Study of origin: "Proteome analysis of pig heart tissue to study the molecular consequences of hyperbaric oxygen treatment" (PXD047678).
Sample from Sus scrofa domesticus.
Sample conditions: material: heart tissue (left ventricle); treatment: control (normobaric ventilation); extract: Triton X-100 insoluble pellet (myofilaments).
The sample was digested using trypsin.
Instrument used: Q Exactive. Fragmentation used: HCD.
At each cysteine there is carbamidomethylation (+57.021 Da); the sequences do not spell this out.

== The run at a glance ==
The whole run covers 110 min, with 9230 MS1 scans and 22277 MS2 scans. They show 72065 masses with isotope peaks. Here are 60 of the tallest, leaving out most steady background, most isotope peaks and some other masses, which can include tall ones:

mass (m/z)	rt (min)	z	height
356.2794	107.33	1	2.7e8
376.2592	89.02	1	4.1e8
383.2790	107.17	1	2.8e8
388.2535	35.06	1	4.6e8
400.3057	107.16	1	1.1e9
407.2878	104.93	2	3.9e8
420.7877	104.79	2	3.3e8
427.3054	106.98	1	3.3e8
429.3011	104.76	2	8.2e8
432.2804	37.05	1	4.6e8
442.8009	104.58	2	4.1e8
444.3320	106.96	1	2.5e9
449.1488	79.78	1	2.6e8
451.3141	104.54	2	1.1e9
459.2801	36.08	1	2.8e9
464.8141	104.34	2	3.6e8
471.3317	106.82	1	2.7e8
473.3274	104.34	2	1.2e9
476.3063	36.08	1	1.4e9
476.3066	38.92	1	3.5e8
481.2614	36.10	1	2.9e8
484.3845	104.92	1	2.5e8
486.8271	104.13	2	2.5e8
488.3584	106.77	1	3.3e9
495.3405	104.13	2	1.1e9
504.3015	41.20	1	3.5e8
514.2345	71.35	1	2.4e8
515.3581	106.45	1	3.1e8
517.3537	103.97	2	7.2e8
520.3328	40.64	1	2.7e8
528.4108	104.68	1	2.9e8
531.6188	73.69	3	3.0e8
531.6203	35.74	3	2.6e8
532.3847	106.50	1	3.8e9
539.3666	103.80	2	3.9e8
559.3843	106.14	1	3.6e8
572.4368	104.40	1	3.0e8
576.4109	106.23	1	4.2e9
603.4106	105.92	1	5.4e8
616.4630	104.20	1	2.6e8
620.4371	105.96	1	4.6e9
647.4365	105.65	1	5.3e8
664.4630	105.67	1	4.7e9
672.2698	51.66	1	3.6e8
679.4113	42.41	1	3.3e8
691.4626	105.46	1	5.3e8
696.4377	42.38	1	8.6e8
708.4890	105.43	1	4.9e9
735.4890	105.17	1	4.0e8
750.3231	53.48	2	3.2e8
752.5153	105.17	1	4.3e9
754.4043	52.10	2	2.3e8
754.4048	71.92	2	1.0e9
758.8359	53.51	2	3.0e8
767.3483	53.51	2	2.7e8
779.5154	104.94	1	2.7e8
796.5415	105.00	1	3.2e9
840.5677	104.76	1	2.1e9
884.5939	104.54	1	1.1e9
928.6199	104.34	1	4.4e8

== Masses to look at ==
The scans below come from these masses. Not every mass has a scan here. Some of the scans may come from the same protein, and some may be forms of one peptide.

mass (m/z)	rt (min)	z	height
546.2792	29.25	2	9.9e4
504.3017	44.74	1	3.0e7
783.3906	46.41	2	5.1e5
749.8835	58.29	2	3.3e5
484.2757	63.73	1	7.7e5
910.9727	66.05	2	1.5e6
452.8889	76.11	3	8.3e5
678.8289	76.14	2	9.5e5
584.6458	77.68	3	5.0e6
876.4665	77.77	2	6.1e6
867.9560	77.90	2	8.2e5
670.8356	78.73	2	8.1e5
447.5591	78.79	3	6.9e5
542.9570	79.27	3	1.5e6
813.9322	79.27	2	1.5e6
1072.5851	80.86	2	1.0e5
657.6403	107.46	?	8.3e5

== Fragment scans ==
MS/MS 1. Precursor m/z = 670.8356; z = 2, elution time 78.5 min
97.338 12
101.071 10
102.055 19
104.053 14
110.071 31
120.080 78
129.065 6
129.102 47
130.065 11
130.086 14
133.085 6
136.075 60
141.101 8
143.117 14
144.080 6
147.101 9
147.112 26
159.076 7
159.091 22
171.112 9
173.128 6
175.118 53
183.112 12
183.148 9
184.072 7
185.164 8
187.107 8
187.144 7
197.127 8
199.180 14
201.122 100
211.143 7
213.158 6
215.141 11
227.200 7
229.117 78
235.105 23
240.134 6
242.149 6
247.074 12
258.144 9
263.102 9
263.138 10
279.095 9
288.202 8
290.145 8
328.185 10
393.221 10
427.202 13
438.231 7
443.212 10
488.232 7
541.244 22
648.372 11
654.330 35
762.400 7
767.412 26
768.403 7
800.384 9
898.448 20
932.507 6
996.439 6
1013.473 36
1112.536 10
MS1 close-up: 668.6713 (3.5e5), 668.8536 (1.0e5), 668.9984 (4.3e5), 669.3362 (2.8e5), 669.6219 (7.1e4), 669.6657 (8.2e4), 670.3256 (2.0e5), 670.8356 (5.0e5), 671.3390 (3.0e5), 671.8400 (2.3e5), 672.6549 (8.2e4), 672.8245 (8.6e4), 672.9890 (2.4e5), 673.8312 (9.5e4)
Match: DLVDMLLNHDR
Estimated probability: 99%
Source protein: Alpha-1,4 glucan phosphorylase (A0A4X1V5I1)
Interpreted peaks: y1+ (175.12), y2+ (290.15), y3+ (427.20), y4+ (541.24), y5+ (654.33), y6+ (767.41), y7+ (898.45), y8+ (1013.47), y9+ (1112.54), b2+ (229.12), b3+ (328.19), b4+ (443.21), a2+ (201.12), internal-LV-CO (185.16), internal-LV (213.16), internal-DM (247.07), imm M (104.05), imm H (110.07)

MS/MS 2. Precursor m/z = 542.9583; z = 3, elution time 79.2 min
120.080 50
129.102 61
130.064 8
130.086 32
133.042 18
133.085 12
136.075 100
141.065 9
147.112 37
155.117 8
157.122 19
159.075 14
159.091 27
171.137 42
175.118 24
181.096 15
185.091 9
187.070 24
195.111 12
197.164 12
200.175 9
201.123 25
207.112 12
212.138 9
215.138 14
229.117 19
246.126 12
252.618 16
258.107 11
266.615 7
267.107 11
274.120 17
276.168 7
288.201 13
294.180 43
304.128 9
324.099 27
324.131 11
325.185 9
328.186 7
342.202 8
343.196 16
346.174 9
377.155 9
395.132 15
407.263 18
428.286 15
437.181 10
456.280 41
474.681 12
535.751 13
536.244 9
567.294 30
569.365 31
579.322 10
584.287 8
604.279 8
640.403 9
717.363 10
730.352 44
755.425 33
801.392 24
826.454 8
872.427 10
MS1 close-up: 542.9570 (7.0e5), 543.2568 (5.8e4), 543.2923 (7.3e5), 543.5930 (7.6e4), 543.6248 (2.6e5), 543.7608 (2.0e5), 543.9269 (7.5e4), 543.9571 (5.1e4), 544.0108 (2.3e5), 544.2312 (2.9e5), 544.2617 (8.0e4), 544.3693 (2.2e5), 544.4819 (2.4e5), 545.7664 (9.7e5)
Match: KVDIIADAAYCIFK
Estimated probability: 99%
Source protein: Hydroxysteroid dehydrogenase-like protein 2 (A0A8D1J0J6)
Interpreted peaks: y1+ (147.11), y2+ (294.18), y3+ (407.26), y4+ (567.29), y5+ (730.35), y6+ (801.39), y7+ (872.43), b3+ (343.20), b4+ (456.28), b5+ (569.37), b6+ (640.40), b7+ (755.43), y1-H2O+ (129.10), y1-NH3+ (130.09), y2-H2O+ (276.17), b3-H2O+ (325.19), a2+ (200.18), a4+ (428.29), internal-AD-CO (159.08), internal-AD (187.07), internal-DI-CO (201.12), internal-DI (229.12), internal-CI-CO (246.13), internal-ADA (258.11), internal-CI (274.12), internal-YC (324.10), internal-VDI (328.19), internal-DII (342.20), internal-YCI (437.18), imm F (120.08), imm C(cam) (133.04), imm Y (136.08)

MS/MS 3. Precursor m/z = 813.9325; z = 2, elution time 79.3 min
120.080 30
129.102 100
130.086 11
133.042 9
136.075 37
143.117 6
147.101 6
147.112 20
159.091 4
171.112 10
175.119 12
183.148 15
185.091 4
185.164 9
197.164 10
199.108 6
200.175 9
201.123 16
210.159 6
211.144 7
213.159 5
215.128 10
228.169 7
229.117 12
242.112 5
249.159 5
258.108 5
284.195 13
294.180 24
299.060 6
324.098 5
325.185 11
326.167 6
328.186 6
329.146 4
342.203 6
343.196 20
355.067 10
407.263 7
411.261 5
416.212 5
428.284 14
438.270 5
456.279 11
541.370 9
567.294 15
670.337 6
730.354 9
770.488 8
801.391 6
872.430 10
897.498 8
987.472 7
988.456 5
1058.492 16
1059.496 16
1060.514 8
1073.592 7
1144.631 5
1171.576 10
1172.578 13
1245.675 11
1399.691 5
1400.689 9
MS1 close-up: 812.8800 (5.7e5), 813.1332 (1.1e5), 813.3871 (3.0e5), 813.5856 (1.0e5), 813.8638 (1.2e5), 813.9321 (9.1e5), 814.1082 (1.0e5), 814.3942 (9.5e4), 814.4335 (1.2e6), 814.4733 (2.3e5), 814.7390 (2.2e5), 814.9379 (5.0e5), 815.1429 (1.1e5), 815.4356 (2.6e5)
Same neutral mass as scan 2, in a different charge state and at about the same time. Recurring here: that scan's b4+, y1+, y2+, y3+, y4+, y5+, y6+ and y7+.
Match: KVDIIADAAYCIFK
Estimated probability: 99%
Source protein: Hydroxysteroid dehydrogenase-like protein 2 (A0A8D1J0J6)
Interpreted peaks: y1+ (147.11), y2+ (294.18), y3+ (407.26), y4+ (567.29), y5+ (730.35), y6+ (801.39), y7+ (872.43), y9+ (1058.49), y10+ (1171.58), y12+ (1399.69), b2+ (228.17), b3+ (343.20), b4+ (456.28), b9+ (897.50), y1-H2O+ (129.10), y1-NH3+ (130.09), b2-H2O+ (210.16), b2-NH3+ (211.14), b3-H2O+ (325.19), b3-NH3+ (326.17), b4-H2O+ (438.27), a2+ (200.18), a4+ (428.28), internal-DI-CO (201.12), internal-DI (229.12), internal-ADA (258.11), internal-YC (324.10), internal-VDI (328.19), internal-ADAA (329.15), internal-DII (342.20), imm F (120.08), imm C(cam) (133.04), imm Y (136.08), y9+ isotope (1059.50), y10+ isotope (1172.58)

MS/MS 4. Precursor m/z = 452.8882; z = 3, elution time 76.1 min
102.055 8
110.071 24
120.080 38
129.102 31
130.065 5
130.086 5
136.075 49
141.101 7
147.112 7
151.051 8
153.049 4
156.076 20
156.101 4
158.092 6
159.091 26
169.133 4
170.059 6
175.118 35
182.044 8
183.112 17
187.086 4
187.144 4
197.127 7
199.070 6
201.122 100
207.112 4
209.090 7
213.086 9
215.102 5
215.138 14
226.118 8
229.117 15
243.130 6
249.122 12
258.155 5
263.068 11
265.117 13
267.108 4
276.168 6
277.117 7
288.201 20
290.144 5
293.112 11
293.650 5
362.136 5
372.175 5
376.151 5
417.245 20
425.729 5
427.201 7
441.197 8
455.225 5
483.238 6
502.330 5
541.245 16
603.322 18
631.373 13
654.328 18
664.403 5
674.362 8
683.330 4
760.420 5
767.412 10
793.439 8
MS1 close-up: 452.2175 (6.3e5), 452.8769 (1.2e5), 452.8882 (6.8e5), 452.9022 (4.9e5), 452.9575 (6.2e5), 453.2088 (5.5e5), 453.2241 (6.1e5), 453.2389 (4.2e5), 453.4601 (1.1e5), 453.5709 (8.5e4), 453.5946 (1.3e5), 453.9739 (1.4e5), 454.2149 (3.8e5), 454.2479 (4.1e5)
Compared with scan 1, this peptide measures about 15.99 Da heavier. Shared peaks include that scan's b2+, y1+, y2+, y3+, y4+, y5+ and y6+.
Match: DLVDM[Oxidation]LLNHDR
Estimated probability: 90%
Source protein: Alpha-1,4 glucan phosphorylase (A0A4X1V5I1)
Interpreted peaks: y1+ (175.12), y2+ (290.14), y3+ (427.20), y4+ (541.25), y5+ (654.33), y6+ (767.41), b2+ (229.12), y1-NH3+ (158.09), a2+ (201.12), internal-VDM[Oxidation] (362.14), internal-DM[Oxidation]L (376.15), imm H (110.07)

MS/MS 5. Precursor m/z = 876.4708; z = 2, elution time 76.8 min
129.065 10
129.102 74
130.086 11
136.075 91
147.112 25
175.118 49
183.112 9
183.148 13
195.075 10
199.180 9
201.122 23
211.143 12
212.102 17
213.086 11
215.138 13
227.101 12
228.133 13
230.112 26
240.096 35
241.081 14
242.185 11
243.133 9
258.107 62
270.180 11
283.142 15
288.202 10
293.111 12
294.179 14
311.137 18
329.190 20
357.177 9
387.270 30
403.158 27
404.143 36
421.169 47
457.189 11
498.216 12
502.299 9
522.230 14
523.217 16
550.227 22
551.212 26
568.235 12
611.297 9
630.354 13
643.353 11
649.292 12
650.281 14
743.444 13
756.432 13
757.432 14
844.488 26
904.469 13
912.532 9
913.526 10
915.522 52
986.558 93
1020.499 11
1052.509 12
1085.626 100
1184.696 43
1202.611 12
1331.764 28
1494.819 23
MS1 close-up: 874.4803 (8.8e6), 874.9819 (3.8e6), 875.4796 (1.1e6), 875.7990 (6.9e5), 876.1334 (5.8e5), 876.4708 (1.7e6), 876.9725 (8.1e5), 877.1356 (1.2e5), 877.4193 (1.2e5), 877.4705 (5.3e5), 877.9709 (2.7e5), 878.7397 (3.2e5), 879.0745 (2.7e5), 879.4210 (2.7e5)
Match: QEYFVVAATLQDVIR
Estimated probability: 99%
Source protein: Alpha-1,4 glucan phosphorylase (A0A4X1V5I1)
Interpreted peaks: y1+ (175.12), y2+ (288.20), y3+ (387.27), y4+ (502.30), y5+ (630.35), y6+ (743.44), y7+ (844.49), y8+ (915.52), y9+ (986.56), y10+ (1085.63), y11+ (1184.70), y12+ (1331.76), y13+ (1494.82), b2+ (258.11), b3+ (421.17), b4+ (568.24), b2-H2O+ (240.10), b2-NH3+ (241.08), b3-H2O+ (403.16), b3-NH3+ (404.14), b4-H2O+ (550.23), b4-NH3+ (551.21), b5-H2O+ (649.29), b5-NH3+ (650.28), a2+ (230.11), internal-TL (215.14), internal-VVA (270.18), internal-YF-CO (283.14), internal-EY (293.11), internal-YF (311.14), internal-LQD (357.18), imm Y (136.08)

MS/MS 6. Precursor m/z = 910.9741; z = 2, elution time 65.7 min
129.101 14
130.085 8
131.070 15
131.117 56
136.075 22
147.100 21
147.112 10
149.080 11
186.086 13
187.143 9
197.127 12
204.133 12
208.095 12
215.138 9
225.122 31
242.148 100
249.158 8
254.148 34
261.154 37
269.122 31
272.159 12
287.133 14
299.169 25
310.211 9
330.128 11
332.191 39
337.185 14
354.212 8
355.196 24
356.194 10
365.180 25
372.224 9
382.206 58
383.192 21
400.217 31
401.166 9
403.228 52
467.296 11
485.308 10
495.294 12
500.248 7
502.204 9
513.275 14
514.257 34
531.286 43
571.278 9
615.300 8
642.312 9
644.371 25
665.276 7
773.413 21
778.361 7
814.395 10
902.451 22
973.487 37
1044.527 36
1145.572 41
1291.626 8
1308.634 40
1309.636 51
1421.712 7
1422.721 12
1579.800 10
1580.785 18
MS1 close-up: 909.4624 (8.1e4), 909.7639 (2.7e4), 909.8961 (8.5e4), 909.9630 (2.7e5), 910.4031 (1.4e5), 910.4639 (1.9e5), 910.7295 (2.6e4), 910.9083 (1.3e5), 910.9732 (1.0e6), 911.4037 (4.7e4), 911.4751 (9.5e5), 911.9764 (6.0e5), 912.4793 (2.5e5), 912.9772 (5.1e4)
Match: LQGTIYTAAEEIQAAGGK
Estimated probability: 99%
Source protein: Hydroxysteroid dehydrogenase-like protein 2 (A0A8D1J0J6)
Interpreted peaks: y1+ (147.11), y2+ (204.13), y3+ (261.15), y4+ (332.19), y5+ (403.23), y6+ (531.29), y7+ (644.37), y8+ (773.41), y9+ (902.45), y10+ (973.49), y11+ (1044.53), y12+ (1145.57), y13+ (1308.63), y14+ (1421.71), y16+ (1579.80), b2+ (242.15), b3+ (299.17), b4+ (400.22), y1-H2O+ (129.10), y1-NH3+ (130.09), y6-NH3+ (514.26), b2-NH3+ (225.12), b4-H2O+ (382.21), b4-NH3+ (383.19), b5-H2O+ (495.29), a4+ (372.22), internal-QG (186.09), internal-TI-CO (187.14), internal-TI-H2O (197.13), internal-TI (215.14), internal-GTI-H2O (254.15), internal-QGT-H2O (269.12), internal-GTI (272.16), internal-QGT (287.13), internal-AEE (330.13), internal-AAEE (401.17), imm Y (136.08), y13+ isotope (1309.64), y14+ isotope (1422.72)

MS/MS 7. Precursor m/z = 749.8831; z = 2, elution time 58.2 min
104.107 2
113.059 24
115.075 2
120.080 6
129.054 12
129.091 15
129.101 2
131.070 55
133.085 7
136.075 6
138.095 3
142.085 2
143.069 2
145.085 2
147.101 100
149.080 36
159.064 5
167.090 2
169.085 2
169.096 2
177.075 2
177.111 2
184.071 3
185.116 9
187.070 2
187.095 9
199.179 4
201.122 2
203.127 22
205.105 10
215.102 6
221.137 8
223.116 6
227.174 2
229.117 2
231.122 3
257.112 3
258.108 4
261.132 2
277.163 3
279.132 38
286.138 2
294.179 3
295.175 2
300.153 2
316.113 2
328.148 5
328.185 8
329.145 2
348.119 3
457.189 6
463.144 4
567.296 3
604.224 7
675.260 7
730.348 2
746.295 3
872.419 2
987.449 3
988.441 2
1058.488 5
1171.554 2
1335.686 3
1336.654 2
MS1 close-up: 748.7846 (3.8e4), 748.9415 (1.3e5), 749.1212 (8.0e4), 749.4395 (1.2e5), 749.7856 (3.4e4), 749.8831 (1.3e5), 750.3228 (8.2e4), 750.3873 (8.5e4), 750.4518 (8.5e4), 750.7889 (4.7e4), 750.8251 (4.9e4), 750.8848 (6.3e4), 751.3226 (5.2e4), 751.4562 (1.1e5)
Against scan 3, this peptide measures about 128.10 Da lighter. Recurring here: that scan's y2+, y4+, y5+, y7+, y9+ and y10+. Shifted by that mass: scan 3's b3+ to 215.10 (b2+ here), b4+ to 328.19 (b3+ here).
Match: VDIIADAAYCIFK
Estimated probability: 90%
Source protein: Hydroxysteroid dehydrogenase-like protein 2 (A0A8D1J0J6)
Interpreted peaks: y2+ (294.18), y4+ (567.30), y5+ (730.35), y7+ (872.42), y8+ (987.45), y9+ (1058.49), y10+ (1171.55), b2+ (215.10), b3+ (328.19), y1-H2O+ (129.10), imm F (120.08), imm Y (136.08)

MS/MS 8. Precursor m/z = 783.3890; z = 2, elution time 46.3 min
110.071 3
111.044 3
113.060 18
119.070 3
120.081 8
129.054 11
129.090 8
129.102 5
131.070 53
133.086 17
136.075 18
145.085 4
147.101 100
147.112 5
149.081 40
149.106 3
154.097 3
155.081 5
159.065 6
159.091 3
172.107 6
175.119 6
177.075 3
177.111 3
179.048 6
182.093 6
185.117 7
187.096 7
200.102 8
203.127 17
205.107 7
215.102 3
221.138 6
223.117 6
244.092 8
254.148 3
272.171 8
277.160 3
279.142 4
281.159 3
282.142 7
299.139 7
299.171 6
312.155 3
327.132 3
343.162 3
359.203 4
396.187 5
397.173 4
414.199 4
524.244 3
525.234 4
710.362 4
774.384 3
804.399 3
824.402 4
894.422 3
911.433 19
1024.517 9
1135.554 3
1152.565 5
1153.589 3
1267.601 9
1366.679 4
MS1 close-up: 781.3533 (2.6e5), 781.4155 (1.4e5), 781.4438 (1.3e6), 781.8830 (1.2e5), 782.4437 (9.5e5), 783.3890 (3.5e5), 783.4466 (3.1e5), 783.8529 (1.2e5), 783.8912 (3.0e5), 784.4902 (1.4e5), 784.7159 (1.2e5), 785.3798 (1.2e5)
Match: QAVDQISNGFFSPR
Estimated probability: 99%
Source protein: Alpha-1,4 glucan phosphorylase (A0A4X1V5I1)
Interpreted peaks: y1+ (175.12), y2+ (272.17), y3+ (359.20), y6+ (710.36), y7+ (824.40), y8+ (911.43), y9+ (1024.52), y10+ (1152.57), y11+ (1267.60), y12+ (1366.68), b2+ (200.10), b3+ (299.17), b4+ (414.20), y8-NH3+ (894.42), y10-NH3+ (1135.55), b2-H2O+ (182.09), b3-H2O+ (281.16), b3-NH3+ (282.14), b4-H2O+ (396.19), b4-NH3+ (397.17), b5-H2O+ (524.24), b5-NH3+ (525.23), a2+ (172.11), precursor-H2O++ (774.38), internal-VDQ (343.16), imm F (120.08)

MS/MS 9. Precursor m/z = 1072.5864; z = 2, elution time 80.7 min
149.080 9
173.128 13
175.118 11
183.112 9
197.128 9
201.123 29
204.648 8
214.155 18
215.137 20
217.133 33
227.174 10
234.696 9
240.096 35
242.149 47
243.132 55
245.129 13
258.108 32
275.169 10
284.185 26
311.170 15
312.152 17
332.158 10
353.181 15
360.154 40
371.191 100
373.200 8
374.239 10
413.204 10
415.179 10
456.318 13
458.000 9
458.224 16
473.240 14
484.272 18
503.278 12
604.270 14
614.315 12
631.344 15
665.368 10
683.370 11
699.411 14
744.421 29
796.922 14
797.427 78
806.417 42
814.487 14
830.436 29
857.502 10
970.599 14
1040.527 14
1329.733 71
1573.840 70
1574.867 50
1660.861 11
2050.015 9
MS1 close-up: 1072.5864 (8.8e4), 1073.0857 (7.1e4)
Match: LEQLSPFPFDLLLQEVQK
Estimated probability: 99%
Source protein: 2-oxoglutarate dehydrogenase complex component E1 (A0A480IZC4)
Interpreted peaks: y2+ (275.17), y3+ (374.24), y4+ (503.28), y5+ (631.34), y6+ (744.42), y7+ (857.50), y8+ (970.60), y11+ (1329.73), y11++ (665.37), y13+ (1573.84), y14+ (1660.86), b2+ (243.13), b3+ (371.19), b4+ (484.27), y5-NH3+ (614.32), b3-H2O+ (353.18), b7-H2O+ (797.43), a2+ (215.14), internal-LS-CO (173.13), internal-LS-H2O (183.11), internal-LS (201.12), internal-QL-CO (214.16), internal-PF-CO (217.13), internal-LL (227.17), internal-EQ-H2O (240.10), internal-QL (242.15), internal-PF (245.13), internal-EQ (258.11), internal-SPF (332.16), internal-PFD (360.15), internal-EQLS (458.22), internal-PFDL (473.24), internal-PFPFD (604.27)

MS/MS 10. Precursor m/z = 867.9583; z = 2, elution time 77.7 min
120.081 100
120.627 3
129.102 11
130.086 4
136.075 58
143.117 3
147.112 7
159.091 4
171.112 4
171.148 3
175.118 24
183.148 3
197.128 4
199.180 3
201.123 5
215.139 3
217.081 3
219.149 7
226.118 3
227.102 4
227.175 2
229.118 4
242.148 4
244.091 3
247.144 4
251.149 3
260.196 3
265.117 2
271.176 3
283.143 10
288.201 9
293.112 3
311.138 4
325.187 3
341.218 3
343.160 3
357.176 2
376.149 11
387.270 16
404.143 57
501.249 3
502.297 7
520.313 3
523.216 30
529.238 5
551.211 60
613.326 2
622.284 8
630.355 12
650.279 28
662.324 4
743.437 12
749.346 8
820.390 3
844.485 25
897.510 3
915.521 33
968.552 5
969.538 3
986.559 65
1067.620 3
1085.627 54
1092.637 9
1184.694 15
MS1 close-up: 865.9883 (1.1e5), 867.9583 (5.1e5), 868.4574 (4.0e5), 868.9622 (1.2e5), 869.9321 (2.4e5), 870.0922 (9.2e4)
Against scan 5, the neutral mass is about 17.03 Da lighter. Shared peaks include scan 5's y4+, y5+, y6+, y7+, y8+, y9+, y10+ and y11+. Shifted by that mass: that scan's b3+ to 404.14, b4+ to 551.21.
Match: [Gln->pyro-Glu]-QEYFVVAATLQDVIR
Estimated probability: 99%
Source protein: Alpha-1,4 glucan phosphorylase (A0A4X1V5I1)
Interpreted peaks: y1+ (175.12), y2+ (288.20), y3+ (387.27), y4+ (502.30), y5+ (630.36), y6+ (743.44), y7+ (844.49), y8+ (915.52), y9+ (986.56), y10+ (1085.63), y11+ (1184.69), b3+ (404.14), b4+ (551.21), b5+ (650.28), b6+ (749.35), b7+ (820.39), y2-NH3+ (271.18), y5-NH3+ (613.33), y8-H2O+ (897.51), y9-H2O+ (968.55), y9-NH3+ (969.54), y10-H2O+ (1067.62), a3+ (376.15), a4+ (523.22), a5+ (622.28), internal-VA-CO (143.12), internal-VA (171.11), internal-TL-H2O (197.13), internal-TL (215.14), internal-FV-CO (219.15), internal-LQ (242.15), internal-QD (244.09), internal-FV (247.14), internal-EY-CO (265.12), internal-YF-CO (283.14), internal-EY (293.11), internal-YF (311.14), internal-VVAA (341.22), internal-QDV (343.16), internal-LQD (357.18), imm F (120.08), imm Y (136.08)

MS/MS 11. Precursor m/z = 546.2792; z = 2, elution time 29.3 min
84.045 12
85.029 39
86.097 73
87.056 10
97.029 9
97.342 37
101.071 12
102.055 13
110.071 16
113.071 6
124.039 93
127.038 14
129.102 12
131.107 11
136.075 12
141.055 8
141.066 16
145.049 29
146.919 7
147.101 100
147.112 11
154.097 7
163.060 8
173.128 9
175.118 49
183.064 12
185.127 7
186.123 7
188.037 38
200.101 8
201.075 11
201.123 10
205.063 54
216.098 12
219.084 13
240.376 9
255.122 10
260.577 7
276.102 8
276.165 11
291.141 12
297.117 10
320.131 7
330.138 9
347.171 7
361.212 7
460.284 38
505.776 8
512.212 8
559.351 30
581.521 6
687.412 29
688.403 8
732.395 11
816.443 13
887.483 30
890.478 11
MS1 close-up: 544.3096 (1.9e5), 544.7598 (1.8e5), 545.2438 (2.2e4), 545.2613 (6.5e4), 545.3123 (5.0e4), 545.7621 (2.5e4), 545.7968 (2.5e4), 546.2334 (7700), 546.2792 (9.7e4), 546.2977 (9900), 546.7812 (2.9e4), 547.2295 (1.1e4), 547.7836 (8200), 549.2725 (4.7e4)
Match: GM[Oxidation]AEQVAITR
Estimated probability: 99%
Source protein: 2-oxoglutarate dehydrogenase complex component E1 (A0A480IZC4)
Interpreted peaks: y1+ (175.12), y2+ (276.17), y4+ (460.28), y5+ (559.35), y6+ (687.41), y7+ (816.44), y8+ (887.48), b2+ (205.06), b3+ (276.10), b2-CH4SO+ (141.07), imm E-H2O (84.05), imm L/I (86.10), imm Q (101.07), imm E (102.06)

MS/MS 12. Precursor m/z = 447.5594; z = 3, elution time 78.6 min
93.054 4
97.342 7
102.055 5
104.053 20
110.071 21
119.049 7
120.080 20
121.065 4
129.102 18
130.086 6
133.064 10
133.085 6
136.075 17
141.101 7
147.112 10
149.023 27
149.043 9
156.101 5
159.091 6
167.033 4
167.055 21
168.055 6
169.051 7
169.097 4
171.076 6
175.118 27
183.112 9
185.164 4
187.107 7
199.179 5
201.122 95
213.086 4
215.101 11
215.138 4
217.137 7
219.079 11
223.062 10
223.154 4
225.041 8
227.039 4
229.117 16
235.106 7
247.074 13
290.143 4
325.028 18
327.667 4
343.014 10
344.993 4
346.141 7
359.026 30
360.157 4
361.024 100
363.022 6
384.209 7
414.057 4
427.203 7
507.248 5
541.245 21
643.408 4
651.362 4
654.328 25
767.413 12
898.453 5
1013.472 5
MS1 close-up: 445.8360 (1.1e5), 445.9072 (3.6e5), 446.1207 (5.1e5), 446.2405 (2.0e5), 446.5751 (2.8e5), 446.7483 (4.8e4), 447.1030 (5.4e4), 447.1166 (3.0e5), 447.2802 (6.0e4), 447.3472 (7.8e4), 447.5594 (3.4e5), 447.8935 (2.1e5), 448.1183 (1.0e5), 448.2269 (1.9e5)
Same neutral mass as scan 1, in a different charge state and at about the same time. The peaks in common include scan 1's y1+, y2+, y3+, y4+, y5+, y6+, y7+ and y8+.
Match: DLVDMLLNHDR
Estimated probability: 99%
Source protein: Alpha-1,4 glucan phosphorylase (A0A4X1V5I1)
Interpreted peaks: y1+ (175.12), y2+ (290.14), y3+ (427.20), y4+ (541.25), y5+ (654.33), y5++ (327.67), y6+ (767.41), y6++ (384.21), y7+ (898.45), y8+ (1013.47), y8++ (507.25), b2+ (229.12), a2+ (201.12), internal-VDM (346.14), internal-DML (360.16), imm M (104.05), imm H (110.07)

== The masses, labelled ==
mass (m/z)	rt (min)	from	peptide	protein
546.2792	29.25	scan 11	GM[Oxidation]AEQVAITR	2-oxoglutarate dehydrogenase complex component E1 (A0A480IZC4)
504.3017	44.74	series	likely a PEG-type polymer or detergent, in a series 44.026 Da apart in neutral mass	-
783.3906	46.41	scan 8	QAVDQISNGFFSPR	Alpha-1,4 glucan phosphorylase (A0A4X1V5I1)
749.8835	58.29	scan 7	VDIIADAAYCIFK	Hydroxysteroid dehydrogenase-like protein 2 (A0A8D1J0J6)
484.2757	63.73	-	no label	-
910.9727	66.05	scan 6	LQGTIYTAAEEIQAAGGK	Hydroxysteroid dehydrogenase-like protein 2 (A0A8D1J0J6)
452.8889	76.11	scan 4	DLVDM[Oxidation]LLNHDR	Alpha-1,4 glucan phosphorylase (A0A4X1V5I1)
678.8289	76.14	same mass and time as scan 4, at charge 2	DLVDM[Oxidation]LLNHDR	Alpha-1,4 glucan phosphorylase (A0A4X1V5I1)
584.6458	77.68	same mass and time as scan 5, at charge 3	QEYFVVAATLQDVIR	Alpha-1,4 glucan phosphorylase (A0A4X1V5I1)
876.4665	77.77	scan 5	QEYFVVAATLQDVIR	Alpha-1,4 glucan phosphorylase (A0A4X1V5I1)
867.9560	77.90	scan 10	[Gln->pyro-Glu]-QEYFVVAATLQDVIR	Alpha-1,4 glucan phosphorylase (A0A4X1V5I1)
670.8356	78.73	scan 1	DLVDMLLNHDR	Alpha-1,4 glucan phosphorylase (A0A4X1V5I1)
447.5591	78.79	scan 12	DLVDMLLNHDR	Alpha-1,4 glucan phosphorylase (A0A4X1V5I1)
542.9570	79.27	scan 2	KVDIIADAAYCIFK	Hydroxysteroid dehydrogenase-like protein 2 (A0A8D1J0J6)
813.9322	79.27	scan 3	KVDIIADAAYCIFK	Hydroxysteroid dehydrogenase-like protein 2 (A0A8D1J0J6)
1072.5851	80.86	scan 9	LEQLSPFPFDLLLQEVQK	2-oxoglutarate dehydrogenase complex component E1 (A0A480IZC4)
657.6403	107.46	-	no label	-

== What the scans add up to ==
- Scans 1, 4, 5, 8, 10 and 12: 3 peptides of Alpha-1,4 glucan phosphorylase (A0A4X1V5I1). These scans cover residues 296-310, 741-754 and 761-771 of its 843 residues.
- Scans 2, 3, 6 and 7: 3 peptides of Hydroxysteroid dehydrogenase-like protein 2 (A0A8D1J0J6). These scans cover residues 211-228 and 381-394 of its 504 residues.
- Scans 9 and 11: 2 peptides of 2-oxoglutarate dehydrogenase complex component E1 (A0A480IZC4). These scans cover residues 935-962 of its 1038 residues.